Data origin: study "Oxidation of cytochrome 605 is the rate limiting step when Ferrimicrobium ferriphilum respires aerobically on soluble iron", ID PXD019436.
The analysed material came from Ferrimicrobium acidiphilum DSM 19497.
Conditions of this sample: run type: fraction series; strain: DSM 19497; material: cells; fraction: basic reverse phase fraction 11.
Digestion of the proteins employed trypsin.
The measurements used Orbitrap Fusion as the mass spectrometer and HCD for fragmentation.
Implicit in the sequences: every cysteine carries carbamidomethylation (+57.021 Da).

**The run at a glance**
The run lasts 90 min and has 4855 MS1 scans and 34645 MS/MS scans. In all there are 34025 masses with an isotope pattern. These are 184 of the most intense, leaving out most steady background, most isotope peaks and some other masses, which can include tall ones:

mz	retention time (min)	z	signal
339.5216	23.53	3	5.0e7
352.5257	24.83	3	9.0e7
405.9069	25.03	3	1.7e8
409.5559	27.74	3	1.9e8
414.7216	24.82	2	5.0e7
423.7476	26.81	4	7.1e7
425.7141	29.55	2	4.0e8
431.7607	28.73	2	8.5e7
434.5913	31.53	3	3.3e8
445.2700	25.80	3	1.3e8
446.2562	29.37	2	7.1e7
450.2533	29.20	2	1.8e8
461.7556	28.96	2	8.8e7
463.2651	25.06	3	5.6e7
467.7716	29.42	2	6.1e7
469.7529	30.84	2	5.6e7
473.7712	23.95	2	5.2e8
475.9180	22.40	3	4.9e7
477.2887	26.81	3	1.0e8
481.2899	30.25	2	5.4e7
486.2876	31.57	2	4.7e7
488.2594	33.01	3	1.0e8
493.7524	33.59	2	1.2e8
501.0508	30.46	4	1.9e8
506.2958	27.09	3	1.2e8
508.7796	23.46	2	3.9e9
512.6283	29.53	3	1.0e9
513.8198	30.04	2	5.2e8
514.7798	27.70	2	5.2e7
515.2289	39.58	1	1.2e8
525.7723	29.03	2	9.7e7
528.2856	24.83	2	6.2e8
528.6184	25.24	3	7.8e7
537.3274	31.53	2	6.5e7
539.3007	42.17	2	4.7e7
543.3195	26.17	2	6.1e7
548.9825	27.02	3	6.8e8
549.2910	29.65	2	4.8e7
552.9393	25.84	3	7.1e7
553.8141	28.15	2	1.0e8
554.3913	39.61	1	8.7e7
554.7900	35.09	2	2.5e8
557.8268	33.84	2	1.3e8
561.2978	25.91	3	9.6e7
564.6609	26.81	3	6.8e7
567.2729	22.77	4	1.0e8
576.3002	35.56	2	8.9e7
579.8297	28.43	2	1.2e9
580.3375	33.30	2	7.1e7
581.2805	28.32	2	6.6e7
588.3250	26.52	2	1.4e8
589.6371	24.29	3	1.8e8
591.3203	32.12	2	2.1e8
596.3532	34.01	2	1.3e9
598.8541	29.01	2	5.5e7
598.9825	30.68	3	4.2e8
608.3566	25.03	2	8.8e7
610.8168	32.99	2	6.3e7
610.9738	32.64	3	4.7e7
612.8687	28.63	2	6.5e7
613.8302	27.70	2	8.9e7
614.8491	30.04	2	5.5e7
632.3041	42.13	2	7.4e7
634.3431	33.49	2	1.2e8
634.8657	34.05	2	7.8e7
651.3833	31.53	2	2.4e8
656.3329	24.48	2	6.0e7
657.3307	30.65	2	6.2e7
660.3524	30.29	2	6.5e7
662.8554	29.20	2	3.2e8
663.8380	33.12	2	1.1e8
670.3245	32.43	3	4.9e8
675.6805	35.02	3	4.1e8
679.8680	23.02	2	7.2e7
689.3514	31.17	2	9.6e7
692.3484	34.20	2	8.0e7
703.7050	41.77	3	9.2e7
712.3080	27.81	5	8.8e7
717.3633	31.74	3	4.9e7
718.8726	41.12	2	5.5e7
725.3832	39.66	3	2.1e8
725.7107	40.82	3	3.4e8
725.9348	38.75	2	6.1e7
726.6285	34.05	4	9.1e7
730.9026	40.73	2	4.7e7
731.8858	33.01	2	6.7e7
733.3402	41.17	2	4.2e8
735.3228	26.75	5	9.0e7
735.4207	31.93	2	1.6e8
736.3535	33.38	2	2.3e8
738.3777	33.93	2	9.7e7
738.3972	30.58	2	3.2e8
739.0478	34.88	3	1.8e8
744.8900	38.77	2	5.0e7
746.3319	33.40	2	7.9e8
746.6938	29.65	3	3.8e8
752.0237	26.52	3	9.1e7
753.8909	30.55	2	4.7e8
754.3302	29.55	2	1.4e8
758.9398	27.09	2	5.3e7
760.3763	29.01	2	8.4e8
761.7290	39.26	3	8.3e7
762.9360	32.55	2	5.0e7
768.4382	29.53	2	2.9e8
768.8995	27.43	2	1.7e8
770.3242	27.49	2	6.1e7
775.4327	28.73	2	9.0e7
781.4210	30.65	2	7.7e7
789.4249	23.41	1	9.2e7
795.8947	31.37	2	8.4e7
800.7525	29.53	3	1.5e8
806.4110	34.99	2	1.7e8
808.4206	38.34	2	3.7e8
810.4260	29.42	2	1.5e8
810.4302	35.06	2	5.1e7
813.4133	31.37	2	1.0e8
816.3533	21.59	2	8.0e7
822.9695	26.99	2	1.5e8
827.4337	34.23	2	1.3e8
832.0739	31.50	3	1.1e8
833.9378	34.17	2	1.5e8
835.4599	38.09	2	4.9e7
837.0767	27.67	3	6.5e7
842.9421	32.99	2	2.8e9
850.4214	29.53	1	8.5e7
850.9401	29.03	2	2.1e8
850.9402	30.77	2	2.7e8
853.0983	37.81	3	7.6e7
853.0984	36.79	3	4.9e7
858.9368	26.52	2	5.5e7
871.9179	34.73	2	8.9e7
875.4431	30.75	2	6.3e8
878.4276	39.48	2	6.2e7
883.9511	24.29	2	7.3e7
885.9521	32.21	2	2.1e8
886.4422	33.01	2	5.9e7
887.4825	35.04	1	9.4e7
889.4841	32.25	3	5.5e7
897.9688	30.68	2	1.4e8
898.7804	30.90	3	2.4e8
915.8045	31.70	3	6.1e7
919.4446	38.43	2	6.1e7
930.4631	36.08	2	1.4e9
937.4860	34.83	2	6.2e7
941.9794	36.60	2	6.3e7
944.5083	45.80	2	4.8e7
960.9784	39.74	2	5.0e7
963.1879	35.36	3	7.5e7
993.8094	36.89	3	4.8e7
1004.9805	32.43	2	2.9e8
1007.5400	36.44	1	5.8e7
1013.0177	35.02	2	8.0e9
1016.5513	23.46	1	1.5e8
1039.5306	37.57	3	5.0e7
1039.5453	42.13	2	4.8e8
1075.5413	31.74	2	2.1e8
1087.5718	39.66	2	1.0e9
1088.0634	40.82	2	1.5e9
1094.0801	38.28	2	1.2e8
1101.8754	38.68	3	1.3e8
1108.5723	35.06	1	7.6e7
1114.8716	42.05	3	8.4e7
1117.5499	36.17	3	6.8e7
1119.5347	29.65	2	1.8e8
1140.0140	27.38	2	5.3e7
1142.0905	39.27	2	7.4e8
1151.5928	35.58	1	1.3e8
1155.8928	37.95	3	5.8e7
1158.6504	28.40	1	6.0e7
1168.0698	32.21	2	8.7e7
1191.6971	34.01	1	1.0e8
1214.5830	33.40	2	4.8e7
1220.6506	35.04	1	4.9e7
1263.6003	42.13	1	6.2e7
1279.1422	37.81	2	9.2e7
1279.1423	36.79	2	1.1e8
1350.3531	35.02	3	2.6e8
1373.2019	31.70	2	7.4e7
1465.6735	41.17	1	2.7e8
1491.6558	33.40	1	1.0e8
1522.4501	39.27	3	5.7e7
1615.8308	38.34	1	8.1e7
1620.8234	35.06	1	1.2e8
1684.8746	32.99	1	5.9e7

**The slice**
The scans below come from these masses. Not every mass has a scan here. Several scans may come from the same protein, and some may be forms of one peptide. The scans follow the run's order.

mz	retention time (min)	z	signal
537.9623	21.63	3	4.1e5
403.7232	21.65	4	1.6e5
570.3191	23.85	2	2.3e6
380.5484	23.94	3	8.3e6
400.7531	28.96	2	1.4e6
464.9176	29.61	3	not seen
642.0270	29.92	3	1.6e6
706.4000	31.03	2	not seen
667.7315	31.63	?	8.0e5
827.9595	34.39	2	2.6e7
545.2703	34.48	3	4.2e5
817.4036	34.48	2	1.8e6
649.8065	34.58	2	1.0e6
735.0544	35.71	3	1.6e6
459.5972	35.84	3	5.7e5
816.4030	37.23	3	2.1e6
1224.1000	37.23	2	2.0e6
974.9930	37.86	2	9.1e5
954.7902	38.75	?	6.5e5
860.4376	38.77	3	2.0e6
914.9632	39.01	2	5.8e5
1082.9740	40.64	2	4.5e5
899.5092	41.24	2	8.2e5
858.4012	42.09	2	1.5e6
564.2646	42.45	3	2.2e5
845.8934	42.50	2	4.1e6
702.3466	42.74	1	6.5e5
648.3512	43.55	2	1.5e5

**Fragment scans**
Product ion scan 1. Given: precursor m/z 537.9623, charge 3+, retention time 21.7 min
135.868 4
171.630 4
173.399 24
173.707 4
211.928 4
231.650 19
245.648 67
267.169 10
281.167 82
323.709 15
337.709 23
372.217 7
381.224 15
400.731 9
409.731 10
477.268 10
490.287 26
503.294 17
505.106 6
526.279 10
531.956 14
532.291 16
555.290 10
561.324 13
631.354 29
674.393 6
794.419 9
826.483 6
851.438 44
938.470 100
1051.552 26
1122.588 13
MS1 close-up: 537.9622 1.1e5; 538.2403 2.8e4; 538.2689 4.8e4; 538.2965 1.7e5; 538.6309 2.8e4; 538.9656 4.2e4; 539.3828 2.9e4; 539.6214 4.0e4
Interpretation: RVPHALSGYQQSLR
ID confidence: high, 99%
Alternative assignments: none
Protein: DUF885 domain-containing protein (FEAC_05090, A0A0D8FX93)
Assigned peaks: b4++ 245.648 | b5++ 281.167 | b6++ 337.709 | b7-H2O++ 372.217 | b7++ 381.224 | b8-H2O++ 400.731 | b8++ 409.731 | b4 490.287 | y4 503.294 | y9++ 526.279 | parent-H2O+++ 531.956 | parent-NH3+++ 532.291 | b10++ 555.290 | b5 561.324 | y5 631.354 | y6 794.419 | y7 851.438 | y8 938.470 | y9 1051.552 | y10 1122.588

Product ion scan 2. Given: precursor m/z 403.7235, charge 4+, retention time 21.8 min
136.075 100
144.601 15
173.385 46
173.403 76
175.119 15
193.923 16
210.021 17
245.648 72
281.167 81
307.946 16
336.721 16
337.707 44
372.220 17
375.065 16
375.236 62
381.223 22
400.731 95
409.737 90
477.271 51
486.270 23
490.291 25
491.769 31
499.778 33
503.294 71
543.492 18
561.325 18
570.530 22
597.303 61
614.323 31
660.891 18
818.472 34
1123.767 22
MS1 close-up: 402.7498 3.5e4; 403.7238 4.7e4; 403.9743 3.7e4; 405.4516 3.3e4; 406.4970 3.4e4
The same neutral mass as scan 1, in a different charge state and at about the same time. Shared peaks include that scan's b4, b4++, b5, b5++, b6++, b7++, b8++ and y4.
Interpretation: RVPHALSGYQQSLR
ID confidence: high, 99%
Alternative assignments: none
Protein: DUF885 domain-containing protein (FEAC_05090, A0A0D8FX93)
Assigned peaks: immonium Y 136.075 | y1 175.119 | b4++ 245.648 | b5++ 281.167 | b6++ 337.707 | b7-H2O++ 372.220 | y3 375.236 | b7++ 381.223 | b8-H2O++ 400.731 | b8++ 409.737 | y4-NH3 486.270 | b4 490.291 | y4 503.294 | b5 561.325 | y5-NH3 614.323 | b8 818.472

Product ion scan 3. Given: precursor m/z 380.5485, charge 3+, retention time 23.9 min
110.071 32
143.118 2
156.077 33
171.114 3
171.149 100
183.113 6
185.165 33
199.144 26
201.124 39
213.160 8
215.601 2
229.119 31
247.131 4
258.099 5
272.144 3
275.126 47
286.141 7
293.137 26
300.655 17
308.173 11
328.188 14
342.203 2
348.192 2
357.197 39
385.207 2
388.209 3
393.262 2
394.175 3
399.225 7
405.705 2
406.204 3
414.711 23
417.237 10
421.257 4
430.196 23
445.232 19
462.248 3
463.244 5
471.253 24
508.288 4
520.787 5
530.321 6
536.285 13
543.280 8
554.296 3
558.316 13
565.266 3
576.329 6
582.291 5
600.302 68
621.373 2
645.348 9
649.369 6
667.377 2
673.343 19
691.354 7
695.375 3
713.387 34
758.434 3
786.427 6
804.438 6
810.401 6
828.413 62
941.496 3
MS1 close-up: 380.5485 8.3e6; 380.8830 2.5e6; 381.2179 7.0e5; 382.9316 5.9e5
Interpretation: VVIDIGLHHH
ID confidence: high, 99%
Alternative assignments: none
Protein: DUF885 domain-containing protein (FEAC_05090, A0A0D8FX93)
Assigned peaks: immonium H 110.071 | int. IG-CO 143.118 | y1 156.077 | int. IG 171.114 | a2 171.149 | int. VI-CO 185.165 | b2 199.144 | int. ID-CO 201.124 | int. VI 213.160 | y3++ 215.601 | int. ID 229.119 | y4++ 272.144 | y2-H2O 275.126 | int. DIG 286.141 | y2 293.137 | y5++ 300.655 | int. GLH 308.173 | int. VID 328.188 | int. IDI 342.203 | y6++ 357.197 | int. LHH 388.209 | int. IDIG 399.225 | y7-H2O++ 405.705 | y7-H2O++ 13C 406.204 | y7++ 414.711 | int. IGLH 421.257 | y3 430.196 | int. GLHH 445.232 | y8-H2O++ 462.248 | y8++ 471.253 | y9++ 520.787 | y4 543.280 | y5 600.302 | y6 713.387 | y7-H2O 810.401 | y7 828.413 | y8 941.496

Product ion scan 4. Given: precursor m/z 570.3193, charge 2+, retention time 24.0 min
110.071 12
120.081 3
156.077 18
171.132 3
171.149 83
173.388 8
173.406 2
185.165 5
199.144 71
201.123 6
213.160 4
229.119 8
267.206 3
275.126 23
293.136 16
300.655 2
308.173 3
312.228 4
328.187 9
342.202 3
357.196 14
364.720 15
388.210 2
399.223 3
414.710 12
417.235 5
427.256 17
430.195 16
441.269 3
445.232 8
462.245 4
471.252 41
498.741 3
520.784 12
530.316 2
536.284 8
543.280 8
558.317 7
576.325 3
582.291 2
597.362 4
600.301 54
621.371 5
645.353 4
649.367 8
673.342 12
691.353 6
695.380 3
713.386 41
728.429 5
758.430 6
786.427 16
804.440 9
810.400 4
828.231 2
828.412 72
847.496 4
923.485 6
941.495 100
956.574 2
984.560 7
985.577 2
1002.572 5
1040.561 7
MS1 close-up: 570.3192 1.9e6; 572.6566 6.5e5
The same neutral mass as scan 3, in a different charge state and at about the same time. The peaks in common include scan 3's y5++, y6, y6++, y7, y7++, y8, y8++ and y9++.
Interpretation: VVIDIGLHHH
ID confidence: high, 99%
Alternative assignments: none
Protein: DUF885 domain-containing protein (FEAC_05090, A0A0D8FX93)
Assigned peaks: immonium H 110.071 | y1 156.077 | a2 171.149 | int. VI-CO 185.165 | b2 199.144 | int. ID-CO 201.123 | int. VI 213.160 | int. ID 229.119 | y2-H2O 275.126 | y2 293.136 | y5++ 300.655 | int. GLH 308.173 | b3 312.228 | int. VID 328.187 | int. IDI 342.202 | y6++ 357.196 | int. LHH 388.210 | int. IDIG 399.223 | y7++ 414.710 | b4 427.256 | y3 430.195 | int. VIDI 441.269 | int. GLHH 445.232 | y8-H2O++ 462.245 | y8++ 471.252 | y9++ 520.784 | y4 543.280 | b6 597.362 | y5 600.301 | y6 713.386 | y7-H2O 810.400 | y7 828.412 | b8 847.496 | y8-H2O 923.485 | y8 941.495 | a9 956.574 | b9 984.560 | y9 1040.561

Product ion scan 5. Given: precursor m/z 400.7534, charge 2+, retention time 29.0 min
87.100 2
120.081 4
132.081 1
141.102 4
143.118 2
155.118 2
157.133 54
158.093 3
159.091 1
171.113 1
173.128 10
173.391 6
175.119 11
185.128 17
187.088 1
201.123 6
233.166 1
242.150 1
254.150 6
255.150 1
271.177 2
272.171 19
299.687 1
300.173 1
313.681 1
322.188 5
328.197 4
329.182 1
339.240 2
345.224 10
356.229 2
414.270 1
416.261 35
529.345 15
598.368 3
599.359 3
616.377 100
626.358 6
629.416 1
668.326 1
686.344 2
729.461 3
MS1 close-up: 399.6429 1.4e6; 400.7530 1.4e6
Interpretation: ALSLAGLR
ID confidence: high, 99%
Alternative assignments: none
Protein: Histidinol-phosphate aminotransferase (hisC, A0A0D8FSM4)
Assigned peaks: int. GL-CO 143.118 | a2 157.133 | y1-NH3 158.093 | int. GL 171.113 | int. LS-CO 173.128 | y1 175.119 | b2 185.128 | int. LS 201.123 | int. LAG 242.150 | b3-H2O 254.150 | y2-NH3 271.177 | y6-H2O++ 299.687 | y3-NH3 328.197 | int. SLAG 329.182 | y3 345.224 | y7-H2O++ 356.229 | y4 416.261 | y5 529.345 | y6-H2O 598.368 | y6 616.377 | y7 729.461

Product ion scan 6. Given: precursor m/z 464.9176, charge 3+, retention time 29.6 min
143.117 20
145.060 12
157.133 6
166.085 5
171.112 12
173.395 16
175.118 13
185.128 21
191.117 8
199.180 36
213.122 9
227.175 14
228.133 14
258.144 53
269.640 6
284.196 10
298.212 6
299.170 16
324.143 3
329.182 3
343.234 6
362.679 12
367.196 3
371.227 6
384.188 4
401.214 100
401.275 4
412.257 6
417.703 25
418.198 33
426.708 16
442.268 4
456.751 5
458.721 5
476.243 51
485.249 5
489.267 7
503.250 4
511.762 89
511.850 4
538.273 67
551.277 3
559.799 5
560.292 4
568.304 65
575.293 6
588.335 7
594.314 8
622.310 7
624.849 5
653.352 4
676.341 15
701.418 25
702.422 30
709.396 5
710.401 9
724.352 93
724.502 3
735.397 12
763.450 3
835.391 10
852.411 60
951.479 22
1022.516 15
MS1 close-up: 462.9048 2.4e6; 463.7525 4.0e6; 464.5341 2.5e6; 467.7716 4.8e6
Interpretation: SGLLAVQWHPER
ID confidence: high, 99%
Alternative assignments: none
Protein: Putative glutamine amidotransferasec (FEAC_25160, A0A0D8FS27)
Assigned peaks: int. GL-CO 143.117 | b2 145.060 | int. LA-CO 157.133 | int. GL 171.112 | y1 175.118 | int. LA 185.128 | int. LL-CO 199.180 | int. LL 227.175 | int. VQ 228.133 | b3 258.144 | y4++ 269.640 | int. GLL 284.196 | int. LLA 298.212 | int. AVQ 299.170 | int. WH 324.143 | a4 343.234 | y5++ 362.679 | b4 371.227 | y3-NH3 384.188 | y3 401.214 | int. LAVQ 412.257 | y6-H2O++ 417.703 | y6-NH3++ 418.198 | y6++ 426.708 | b5 442.268 | y7++ 476.243 | int. AVQW 485.249 | y8-NH3++ 503.250 | y8++ 511.762 | y4 538.273 | y9++ 568.304 | y10++ 624.849 | y11++ 653.352 | y5 724.352 | y6-NH3 835.391 | y6 852.411 | y7 951.479 | y8 1022.516

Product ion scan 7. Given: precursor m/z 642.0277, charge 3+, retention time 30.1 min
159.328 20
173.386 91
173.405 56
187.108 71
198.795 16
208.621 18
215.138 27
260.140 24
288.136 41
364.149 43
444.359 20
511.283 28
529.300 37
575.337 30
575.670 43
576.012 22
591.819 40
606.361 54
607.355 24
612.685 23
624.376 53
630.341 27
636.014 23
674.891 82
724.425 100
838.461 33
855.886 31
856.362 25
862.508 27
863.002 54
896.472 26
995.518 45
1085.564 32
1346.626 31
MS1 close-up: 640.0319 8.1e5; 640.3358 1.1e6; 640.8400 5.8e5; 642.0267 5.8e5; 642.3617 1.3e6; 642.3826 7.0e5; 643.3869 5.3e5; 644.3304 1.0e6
Interpretation: AEYIVHTLLPDREVIR
ID confidence: fairly high, 90%
Alternative assignments: none
Protein: Cobalt-precorrin-2 C(20)-methyltransferase (cbiL, A0A0D8FVT0)
Assigned peaks: b3 364.149 | y14+++ 575.337 | y14+++ 13C 575.670 | y10++ 606.361 | y11++ 674.891 | y12++ 724.425

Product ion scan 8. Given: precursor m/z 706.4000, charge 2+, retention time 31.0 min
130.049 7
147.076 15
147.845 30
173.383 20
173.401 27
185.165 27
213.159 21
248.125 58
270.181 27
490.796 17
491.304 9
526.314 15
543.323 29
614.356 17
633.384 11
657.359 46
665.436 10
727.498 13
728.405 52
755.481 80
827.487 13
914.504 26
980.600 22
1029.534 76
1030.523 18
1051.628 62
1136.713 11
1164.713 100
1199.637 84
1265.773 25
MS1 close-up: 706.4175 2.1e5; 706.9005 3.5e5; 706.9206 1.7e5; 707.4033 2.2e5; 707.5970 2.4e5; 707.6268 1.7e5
Interpretation: IVGIDSVNAPLSAR
ID confidence: high, 99%
Alternative assignments: none
Protein: Acrylyl-CoA reductase AcuI (acuI, A0A0D8FSF4)
Assigned peaks: a2 185.165 | b2 213.159 | b3 270.181 | y5 543.323 | y6 614.356 | y7 728.405 | y9 914.504 | y10 1029.534 | y12 1199.637

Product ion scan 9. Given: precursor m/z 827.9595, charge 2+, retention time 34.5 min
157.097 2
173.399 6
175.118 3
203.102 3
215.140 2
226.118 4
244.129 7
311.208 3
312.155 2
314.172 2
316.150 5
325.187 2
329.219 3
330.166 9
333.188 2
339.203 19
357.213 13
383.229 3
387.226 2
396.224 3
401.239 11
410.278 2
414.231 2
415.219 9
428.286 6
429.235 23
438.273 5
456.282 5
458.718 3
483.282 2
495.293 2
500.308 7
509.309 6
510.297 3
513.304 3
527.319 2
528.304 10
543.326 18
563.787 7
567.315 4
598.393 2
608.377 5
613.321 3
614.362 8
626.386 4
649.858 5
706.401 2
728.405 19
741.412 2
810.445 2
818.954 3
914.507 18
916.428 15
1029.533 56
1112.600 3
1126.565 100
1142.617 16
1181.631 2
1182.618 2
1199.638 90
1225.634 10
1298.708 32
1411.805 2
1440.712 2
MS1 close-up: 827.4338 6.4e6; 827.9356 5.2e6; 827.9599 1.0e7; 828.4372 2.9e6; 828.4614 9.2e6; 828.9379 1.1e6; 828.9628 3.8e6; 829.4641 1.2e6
Relative to scan 8, this peptide measures about 243.12 Da heavier. The peaks in common include that scan's y5, y6, y7, y9, y10 and y12. Moved by the same mass: that scan's b2 to 456.282 (b5 here), b3 to 513.304 (b6 here).
Interpretation: GVSIVGIDSVNAPLSAR
ID confidence: high, 99%
Alternative assignments: none
Protein: Acrylyl-CoA reductase AcuI (acuI, A0A0D8FSF4)
Assigned peaks: b2 157.097 | y1 175.118 | b3-H2O 226.118 | b3 244.129 | int. IDS 316.150 | a4 329.219 | y3 333.188 | b4-H2O 339.203 | b4 357.213 | int. NAPL 396.224 | int. IDSV 415.219 | a5 428.286 | b5-H2O 438.273 | b5 456.282 | b6-H2O 495.293 | b6 513.304 | y5 543.326 | a7 598.393 | b7-H2O 608.377 | y6 614.362 | b7 626.386 | y13++ 649.858 | y14++ 706.401 | y7 728.405 | b8 741.412 | parent-H2O++ 818.954 | y9 914.507 | y10 1029.533 | b12 1112.600 | y11 1142.617 | y12-H2O 1181.631 | y12-NH3 1182.618 | y12 1199.638 | y13 1298.708

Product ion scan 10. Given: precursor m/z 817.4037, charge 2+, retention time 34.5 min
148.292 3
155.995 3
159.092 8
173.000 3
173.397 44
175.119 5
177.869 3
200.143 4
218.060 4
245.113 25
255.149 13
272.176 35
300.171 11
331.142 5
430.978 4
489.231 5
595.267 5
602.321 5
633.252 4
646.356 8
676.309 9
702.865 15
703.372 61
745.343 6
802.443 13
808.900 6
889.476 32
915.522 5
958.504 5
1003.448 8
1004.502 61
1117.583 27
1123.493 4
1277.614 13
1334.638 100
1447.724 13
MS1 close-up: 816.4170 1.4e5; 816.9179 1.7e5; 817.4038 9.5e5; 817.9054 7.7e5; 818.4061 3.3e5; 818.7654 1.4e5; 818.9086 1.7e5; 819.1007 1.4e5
Interpretation: WLGCIDSVGGQ[+0.9840]TLAR
ID confidence: fairly high, 90%
Alternative assignments: none
Protein: Acrylyl-CoA reductase AcuI (acuI, A0A0D8FSF4)
Assigned peaks: immonium W 159.092 | y1 175.119 | int. GC 218.060 | a2 272.176 | b2 300.171 | int. LGC 331.142 | y6 646.356 | y7 703.372 | b6 745.343 | y8 802.443 | parent-NH3++ 808.900 | y9 889.476 | y10 1004.502 | y11 1117.583 | y12 1277.614 | y13 1334.638 | y14 1447.724

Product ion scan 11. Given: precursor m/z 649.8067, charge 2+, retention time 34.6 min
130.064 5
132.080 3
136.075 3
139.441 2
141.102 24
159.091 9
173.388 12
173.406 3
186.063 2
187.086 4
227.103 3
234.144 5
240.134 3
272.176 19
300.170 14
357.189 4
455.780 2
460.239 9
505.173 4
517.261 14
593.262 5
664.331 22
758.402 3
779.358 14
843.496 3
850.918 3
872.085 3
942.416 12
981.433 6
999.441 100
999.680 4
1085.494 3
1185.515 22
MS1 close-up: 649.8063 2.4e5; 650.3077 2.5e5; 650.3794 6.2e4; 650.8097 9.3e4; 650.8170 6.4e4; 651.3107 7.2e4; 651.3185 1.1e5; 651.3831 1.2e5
Interpretation: IWGYDFGPESK
ID confidence: high, 99%
Alternative assignments: none
Protein: Response regulator MprA (mprA, A0A0D8FVA1)
Assigned peaks: immonium Y 136.075 | immonium W 159.091 | int. PE 227.103 | y2 234.144 | a2 272.176 | b2 300.170 | b3 357.189 | y4 460.239 | y5 517.261 | y10++ 593.262 | y6 664.331 | y7 779.358 | y8 942.416 | y9-H2O 981.433 | y9 999.441 | y10 1185.515

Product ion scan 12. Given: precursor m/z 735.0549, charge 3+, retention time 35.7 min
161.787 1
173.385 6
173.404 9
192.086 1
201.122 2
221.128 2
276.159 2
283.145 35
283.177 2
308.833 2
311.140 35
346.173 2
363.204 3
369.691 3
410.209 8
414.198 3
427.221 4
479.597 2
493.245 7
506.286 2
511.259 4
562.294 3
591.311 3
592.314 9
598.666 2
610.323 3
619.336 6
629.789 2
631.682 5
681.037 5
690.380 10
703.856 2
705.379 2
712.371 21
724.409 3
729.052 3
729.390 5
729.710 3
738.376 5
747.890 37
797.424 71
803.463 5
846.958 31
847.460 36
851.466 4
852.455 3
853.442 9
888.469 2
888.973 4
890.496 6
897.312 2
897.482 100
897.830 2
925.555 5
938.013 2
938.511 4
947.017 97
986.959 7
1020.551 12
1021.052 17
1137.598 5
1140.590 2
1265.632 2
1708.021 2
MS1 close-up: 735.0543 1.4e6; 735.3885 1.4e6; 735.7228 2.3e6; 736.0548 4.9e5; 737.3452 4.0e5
Interpretation: YFVTVVAGELRDEHELLGR
ID confidence: high, 99%
Alternative assignments: none
Protein: Pvc16 N-terminal domain-containing protein (FEAC_27450, A0A0D8FQE4)
Assigned peaks: int. VT 201.122 | a2 283.145 | b2 311.140 | b3 410.209 | b4-H2O 493.245 | b4 511.259 | b5-H2O 592.314 | b5 610.323 | y10++ 619.336 | y17+++ 631.682 | y12-NH3++ 703.856 | y12++ 712.371 | y6 724.409 | parent-H2O+++ 729.052 | parent-H2O+++ 13C 729.390 | y13++ 747.890 | y14++ 797.424 | y15++ 846.958 | y15++ 13C 847.460 | y16-H2O++ 888.469 | y16-NH3++ 888.973 | y16++ 897.482 | y17-H2O++ 938.013 | y17-NH3++ 938.511 | y17++ 947.017 | y18++ 1020.551 | y18++ 13C 1021.052

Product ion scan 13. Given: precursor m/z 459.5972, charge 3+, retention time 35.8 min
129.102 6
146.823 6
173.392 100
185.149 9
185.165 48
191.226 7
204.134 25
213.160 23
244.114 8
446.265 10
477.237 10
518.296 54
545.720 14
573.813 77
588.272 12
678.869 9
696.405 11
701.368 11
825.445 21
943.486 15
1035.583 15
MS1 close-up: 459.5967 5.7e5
Interpretation: LVEPLEHILEGK
ID confidence: high, 99%
Alternative assignments: none
Protein: NADP oxidoreductase coenzyme F420-dependent (FEAC_02600, A0A0D8FX97)
Assigned peaks: y1-H2O 129.102 | a2 185.165 | y2 204.134 | b2 213.160 | y4 446.265 | y9++ 518.296 | y10-H2O++ 573.813 | y6 696.405 | y7 825.445 | y9 1035.583

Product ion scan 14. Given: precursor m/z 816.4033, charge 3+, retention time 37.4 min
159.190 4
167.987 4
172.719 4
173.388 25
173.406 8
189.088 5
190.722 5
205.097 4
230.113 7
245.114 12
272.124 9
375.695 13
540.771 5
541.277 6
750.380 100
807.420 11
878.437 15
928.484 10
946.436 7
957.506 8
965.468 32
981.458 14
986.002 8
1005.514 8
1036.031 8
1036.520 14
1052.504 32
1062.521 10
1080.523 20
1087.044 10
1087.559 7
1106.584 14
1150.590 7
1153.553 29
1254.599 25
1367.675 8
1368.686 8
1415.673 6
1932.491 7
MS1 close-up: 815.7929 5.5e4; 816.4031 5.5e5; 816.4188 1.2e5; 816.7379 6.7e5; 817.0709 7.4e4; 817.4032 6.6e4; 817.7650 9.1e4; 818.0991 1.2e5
Interpretation: STTTNELYAVITTSSQPSEVYR
ID confidence: fairly high, 90%
Alternative assignments: none
Protein: Prolyl tripeptidyl peptidase (ptpA3, A0A0D8FQ80)
Assigned peaks: b2 189.088 | b3-H2O 272.124 | y6++ 375.695 | y6 750.380 | y7 878.437 | y8 965.468 | b9 981.458 | y9 1052.504 | b10-H2O 1062.521 | b10 1080.523 | y10 1153.553 | y11 1254.599 | y12 1367.675 | y12 13C 1368.686

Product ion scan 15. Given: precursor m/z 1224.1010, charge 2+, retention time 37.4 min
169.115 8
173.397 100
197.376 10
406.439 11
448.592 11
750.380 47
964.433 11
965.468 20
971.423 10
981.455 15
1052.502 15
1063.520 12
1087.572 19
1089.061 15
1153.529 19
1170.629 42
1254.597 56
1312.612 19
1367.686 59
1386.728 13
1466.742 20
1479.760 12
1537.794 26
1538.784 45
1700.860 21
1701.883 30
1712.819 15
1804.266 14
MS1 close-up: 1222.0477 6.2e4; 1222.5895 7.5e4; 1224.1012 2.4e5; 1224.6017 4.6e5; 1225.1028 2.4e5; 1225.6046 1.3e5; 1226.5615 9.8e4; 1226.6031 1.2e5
The same neutral mass as scan 14, in a different charge state and at about the same time. The peaks in common include that scan's b9, y6, y8, y9, y11 and y12.
Interpretation: STTTNELYAVITTSSQPSEVYR
ID confidence: fairly high, 90%
Alternative assignments: none
Protein: Prolyl tripeptidyl peptidase (ptpA3, A0A0D8FQ80)
Assigned peaks: y6 750.380 | b9-NH3 964.433 | y8 965.468 | b9 981.455 | y9 1052.502 | y11 1254.597 | y12 1367.686 | y13 1466.742 | y14 1537.794 | y15 1700.860

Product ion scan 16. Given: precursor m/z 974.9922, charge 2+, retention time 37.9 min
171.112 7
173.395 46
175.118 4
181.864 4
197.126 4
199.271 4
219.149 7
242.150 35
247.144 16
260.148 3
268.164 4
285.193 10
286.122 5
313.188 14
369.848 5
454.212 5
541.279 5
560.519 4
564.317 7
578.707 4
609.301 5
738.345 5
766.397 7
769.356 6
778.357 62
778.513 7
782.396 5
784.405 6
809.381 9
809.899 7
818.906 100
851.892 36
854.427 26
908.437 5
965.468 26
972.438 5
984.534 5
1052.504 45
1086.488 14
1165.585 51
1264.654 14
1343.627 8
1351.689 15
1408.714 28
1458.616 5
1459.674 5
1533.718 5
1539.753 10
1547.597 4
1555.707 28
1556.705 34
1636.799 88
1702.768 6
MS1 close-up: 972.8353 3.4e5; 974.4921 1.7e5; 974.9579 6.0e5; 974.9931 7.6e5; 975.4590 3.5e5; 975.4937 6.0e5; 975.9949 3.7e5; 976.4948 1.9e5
Interpretation: GLAAPMGSVLSGSQEFIER
ID confidence: high, 99%
Alternative assignments: none
Protein: L-allo-threonine aldolase (ltaA, A0A0D8FWA9)
Assigned peaks: b2 171.112 | y1 175.118 | b3 242.150 | a4 285.193 | int. PMG 286.122 | b4 313.188 | b6 541.279 | y4 564.317 | b9-H2O 766.397 | b9 784.405 | y15-H2O++ 809.899 | y15++ 818.906 | y16++ 854.427 | y7 908.437 | y8 965.468 | b11 984.534 | y9 1052.504 | y10 1165.585 | y11 1264.654 | y12 1351.689 | y13 1408.714 | y14 1539.753 | y15 1636.799

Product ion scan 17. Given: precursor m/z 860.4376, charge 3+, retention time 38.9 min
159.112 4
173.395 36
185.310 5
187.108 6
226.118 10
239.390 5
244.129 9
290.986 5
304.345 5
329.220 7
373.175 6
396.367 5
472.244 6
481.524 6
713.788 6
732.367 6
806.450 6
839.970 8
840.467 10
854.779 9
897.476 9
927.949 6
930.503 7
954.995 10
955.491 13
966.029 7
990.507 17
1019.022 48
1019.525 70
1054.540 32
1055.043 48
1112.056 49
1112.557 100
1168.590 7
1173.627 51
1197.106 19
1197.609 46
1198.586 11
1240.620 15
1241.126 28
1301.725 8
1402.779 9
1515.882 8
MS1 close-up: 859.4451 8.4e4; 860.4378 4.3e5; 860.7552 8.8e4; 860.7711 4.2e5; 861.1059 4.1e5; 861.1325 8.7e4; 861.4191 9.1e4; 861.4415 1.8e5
Interpretation: VSGLDAGADDYLTKPFALEELQAR
ID confidence: high, 99%
Alternative assignments: none
Protein: Response regulator MprA (mprA, A0A0D8FVA1)
Assigned peaks: a2 159.112 | b2 187.108 | b3-H2O 226.118 | b3 244.129 | int. SGLD 373.175 | b5 472.244 | y14++ 839.970 | y7-H2O 840.467 | y15++ 897.476 | y16++ 954.995 | y16++ 13C 955.491 | y17++ 990.507 | y18++ 1019.022 | y18++ 13C 1019.525 | y19++ 1054.540 | y19++ 13C 1055.043 | y20++ 1112.056 | y20++ 13C 1112.557 | y21++ 1168.590 | y10 1173.627 | y22++ 1197.106 | y22++ 13C 1197.609 | y23++ 1240.620 | y23++ 13C 1241.126 | y11 1301.725 | y12 1402.779

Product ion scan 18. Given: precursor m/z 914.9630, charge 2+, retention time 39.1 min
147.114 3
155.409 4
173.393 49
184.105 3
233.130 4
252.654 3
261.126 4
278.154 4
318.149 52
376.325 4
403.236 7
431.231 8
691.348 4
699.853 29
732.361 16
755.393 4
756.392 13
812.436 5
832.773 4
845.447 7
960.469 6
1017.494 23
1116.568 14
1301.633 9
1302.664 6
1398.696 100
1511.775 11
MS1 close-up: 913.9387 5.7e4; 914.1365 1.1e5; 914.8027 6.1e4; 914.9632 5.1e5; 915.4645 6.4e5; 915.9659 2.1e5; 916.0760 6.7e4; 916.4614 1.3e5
Interpretation: GIM[+15.9949]LPGQVGDLPDLEMK
ID confidence: high, 99%
Alternative assignments: none
Protein: Putative glutamine amidotransferasec (FEAC_25160, A0A0D8FS27)
Assigned peaks: y1 147.114 | y2-NH3 261.126 | y2 278.154 | b3 318.149 | a4 403.236 | b4 431.231 | y13++ 699.853 | y6 732.361 | y14++ 756.392 | b8 812.436 | y7 845.447 | y8 960.469 | y9 1017.494 | y10 1116.568 | y12 1301.633 | y13 1398.696 | y14 1511.775

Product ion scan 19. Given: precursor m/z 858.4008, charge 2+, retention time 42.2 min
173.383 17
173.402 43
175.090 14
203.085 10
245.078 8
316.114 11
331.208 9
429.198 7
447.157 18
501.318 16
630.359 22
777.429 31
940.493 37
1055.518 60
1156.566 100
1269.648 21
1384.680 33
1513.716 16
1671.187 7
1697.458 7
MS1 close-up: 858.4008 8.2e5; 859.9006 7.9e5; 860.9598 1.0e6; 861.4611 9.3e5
Interpretation: MAEDLTDYFEGLGVR
ID confidence: high, 99%
Alternative assignments: none
Protein: UvrABC system protein B (uvrB2, A0A0D8FUI3)
Assigned peaks: a2 175.090 | b2 203.085 | int. ED 245.078 | int. AED 316.114 | y3 331.208 | int. AEDL 429.198 | b4 447.157 | y5 501.318 | y6 630.359 | y7 777.429 | y8 940.493 | y9 1055.518 | y10 1156.566 | y11 1269.648 | y12 1384.680 | y13 1513.716

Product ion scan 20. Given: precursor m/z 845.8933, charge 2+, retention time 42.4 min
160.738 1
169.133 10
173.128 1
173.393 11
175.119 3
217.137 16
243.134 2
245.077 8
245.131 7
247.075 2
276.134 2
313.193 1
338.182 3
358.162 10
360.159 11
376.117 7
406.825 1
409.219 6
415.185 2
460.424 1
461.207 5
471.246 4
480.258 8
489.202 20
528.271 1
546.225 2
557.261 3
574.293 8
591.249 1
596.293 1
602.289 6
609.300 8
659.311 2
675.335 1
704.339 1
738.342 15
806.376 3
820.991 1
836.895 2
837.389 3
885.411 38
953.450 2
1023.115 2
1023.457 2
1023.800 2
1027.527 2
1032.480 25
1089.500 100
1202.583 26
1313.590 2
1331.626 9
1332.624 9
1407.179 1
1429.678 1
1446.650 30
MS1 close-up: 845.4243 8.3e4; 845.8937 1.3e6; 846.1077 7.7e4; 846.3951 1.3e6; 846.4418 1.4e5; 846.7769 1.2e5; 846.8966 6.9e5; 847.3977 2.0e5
Interpretation: LMDELGFFEEAAYR
ID confidence: high, 99%
Alternative assignments: none
Protein: DUF885 domain-containing protein (FEAC_05090, A0A0D8FX93)
Assigned peaks: y1 175.119 | a2 217.137 | int. EL 243.134 | int. DE 245.077 | b2 245.131 | int. MD 247.075 | y2 338.182 | int. DEL 358.162 | b3 360.159 | int. MDE 376.117 | y3 409.219 | int. DELG 415.185 | a4 461.207 | y4 480.258 | b4 489.202 | a5 574.293 | b5 602.289 | y5 609.300 | b6 659.311 | y6 738.342 | b7 806.376 | parent-H2O++ 836.895 | parent-H2O++ 13C 837.389 | y7 885.411 | b8 953.450 | y8 1032.480 | y9 1089.500 | y10 1202.583 | y11 1331.626 | y11 13C 1332.624 | y12 1446.650

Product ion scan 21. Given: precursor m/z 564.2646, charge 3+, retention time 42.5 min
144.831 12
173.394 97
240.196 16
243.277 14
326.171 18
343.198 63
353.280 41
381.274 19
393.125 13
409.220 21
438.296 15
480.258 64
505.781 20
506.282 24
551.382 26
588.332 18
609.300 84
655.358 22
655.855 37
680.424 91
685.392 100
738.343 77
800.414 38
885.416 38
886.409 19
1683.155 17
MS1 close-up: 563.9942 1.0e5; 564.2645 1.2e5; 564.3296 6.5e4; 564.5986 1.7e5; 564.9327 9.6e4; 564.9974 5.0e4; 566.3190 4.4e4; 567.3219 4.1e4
The same neutral mass as scan 20, in a different charge state and at about the same time. The peaks in common include that scan's y3, y4, y5, y6 and y7.
Interpretation: LMDELGFFEEAAYR
ID confidence: fairly high, 90%
Alternative assignments: none
Protein: DUF885 domain-containing protein (FEAC_05090, A0A0D8FX93)
Assigned peaks: y3 409.220 | y4 480.258 | y5 609.300 | y6 738.343 | y7 885.416

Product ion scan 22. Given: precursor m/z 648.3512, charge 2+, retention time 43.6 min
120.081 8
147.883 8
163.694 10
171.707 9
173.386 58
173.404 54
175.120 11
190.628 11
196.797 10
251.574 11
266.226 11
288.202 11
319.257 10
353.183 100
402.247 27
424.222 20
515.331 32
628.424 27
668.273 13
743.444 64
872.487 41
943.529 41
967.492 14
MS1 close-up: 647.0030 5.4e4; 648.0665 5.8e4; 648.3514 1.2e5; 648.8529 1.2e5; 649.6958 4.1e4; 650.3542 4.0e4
Interpretation: [-17.0265]-QLQAEDLLNLR
ID confidence: high, 99%
Alternative assignments: none
Protein: Prolyl tripeptidyl peptidase (ptpA3, A0A0D8FQ80)
Assigned peaks: y1 175.120 | y2 288.202 | b3 353.183 | y3 402.247 | b4 424.222 | y4 515.331 | y5 628.424 | y6 743.444 | y7 872.487 | y8 943.529

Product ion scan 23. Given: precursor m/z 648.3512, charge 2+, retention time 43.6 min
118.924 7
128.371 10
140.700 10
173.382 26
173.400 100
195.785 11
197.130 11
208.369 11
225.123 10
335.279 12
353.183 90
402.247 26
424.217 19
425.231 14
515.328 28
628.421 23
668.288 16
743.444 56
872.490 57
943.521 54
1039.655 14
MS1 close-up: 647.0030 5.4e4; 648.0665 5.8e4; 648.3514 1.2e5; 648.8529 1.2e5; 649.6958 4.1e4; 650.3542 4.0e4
Same precursor as scan 22 and at about the same time. Recurring here: that scan's b3, b4, y3, y4, y5, y6, y7 and y8.
Interpretation: [-17.0265]-QLQAEDLLNLR
ID confidence: high, 99%
Alternative assignments: none
Protein: Prolyl tripeptidyl peptidase (ptpA3, A0A0D8FQ80)
Assigned peaks: a2 197.130 | b2 225.123 | b3 353.183 | y3 402.247 | b4 424.217 | y4 515.328 | y5 628.421 | b6 668.288 | y6 743.444 | y7 872.490 | y8 943.521

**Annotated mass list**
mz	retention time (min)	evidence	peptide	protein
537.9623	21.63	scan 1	RVPHALSGYQQSLR	DUF885 domain-containing protein (A0A0D8FX93)
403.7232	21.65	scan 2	RVPHALSGYQQSLR	DUF885 domain-containing protein (A0A0D8FX93)
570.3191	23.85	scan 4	VVIDIGLHHH	DUF885 domain-containing protein (A0A0D8FX93)
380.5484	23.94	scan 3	VVIDIGLHHH	DUF885 domain-containing protein (A0A0D8FX93)
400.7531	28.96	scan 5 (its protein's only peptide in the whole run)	ALSLAGLR	hisC (rests on one peptide)
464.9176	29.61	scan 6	SGLLAVQWHPER	Putative glutamine amidotransferasec (A0A0D8FS27)
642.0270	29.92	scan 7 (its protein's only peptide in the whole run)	AEYIVHTLLPDREVIR	cbiL (rests on one peptide)
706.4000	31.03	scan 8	IVGIDSVNAPLSAR	acuI
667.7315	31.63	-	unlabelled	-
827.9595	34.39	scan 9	GVSIVGIDSVNAPLSAR	acuI
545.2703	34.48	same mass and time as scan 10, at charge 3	WLGCIDSVGGQ[+0.9840]TLAR	acuI
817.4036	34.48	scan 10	WLGCIDSVGGQ[+0.9840]TLAR	acuI
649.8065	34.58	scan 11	IWGYDFGPESK	mprA
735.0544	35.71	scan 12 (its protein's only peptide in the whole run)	YFVTVVAGELRDEHELLGR	Pvc16 N-terminal domain-containing protein (A0A0D8FQE4) (rests on one peptide)
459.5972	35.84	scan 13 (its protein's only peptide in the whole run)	LVEPLEHILEGK	NADP oxidoreductase coenzyme F420-dependent (A0A0D8FX97) (rests on one peptide)
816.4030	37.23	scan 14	STTTNELYAVITTSSQPSEVYR	ptpA3
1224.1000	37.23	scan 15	STTTNELYAVITTSSQPSEVYR	ptpA3
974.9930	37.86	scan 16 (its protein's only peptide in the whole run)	GLAAPMGSVLSGSQEFIER	ltaA (rests on one peptide)
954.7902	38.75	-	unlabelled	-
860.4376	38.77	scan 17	VSGLDAGADDYLTKPFALEELQAR	mprA
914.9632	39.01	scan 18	GIM[+15.9949]LPGQVGDLPDLEMK	Putative glutamine amidotransferasec (A0A0D8FS27)
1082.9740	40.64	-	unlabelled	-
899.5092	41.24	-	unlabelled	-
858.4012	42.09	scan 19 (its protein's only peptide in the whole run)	MAEDLTDYFEGLGVR	uvrB2 (rests on one peptide)
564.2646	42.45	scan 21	LMDELGFFEEAAYR	DUF885 domain-containing protein (A0A0D8FX93)
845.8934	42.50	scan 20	LMDELGFFEEAAYR	DUF885 domain-containing protein (A0A0D8FX93)
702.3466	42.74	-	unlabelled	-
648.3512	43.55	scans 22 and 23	[-17.0265]-QLQAEDLLNLR	ptpA3

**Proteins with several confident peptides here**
- Scans 1, 2, 3, 4, 20 and 21: 3 peptides of DUF885 domain-containing protein (FEAC_05090, A0A0D8FX93). These scans cover residues 128-141, 417-430 and 444-453 of its 557 residues.
- Scans 6 and 18: 2 peptides of Putative glutamine amidotransferasec (FEAC_25160, A0A0D8FS27). These scans cover residues 33-49 and 202-213 of its 230 residues.
- Scans 8, 9 and 10: 3 peptides of Acrylyl-CoA reductase AcuI (acuI, A0A0D8FSF4). These scans cover residues 218-232 and 265-281 of its 333 residues.
- Scans 11 and 17: 2 peptides of Response regulator MprA (mprA, A0A0D8FVA1). These scans cover residues 96-119 and 187-197 of its 232 residues.
- Scans 14, 15, 22 and 23: 2 peptides of Prolyl tripeptidyl peptidase (ptpA3, A0A0D8FQ80). These scans cover residues 3-13 and 353-374 of its 660 residues.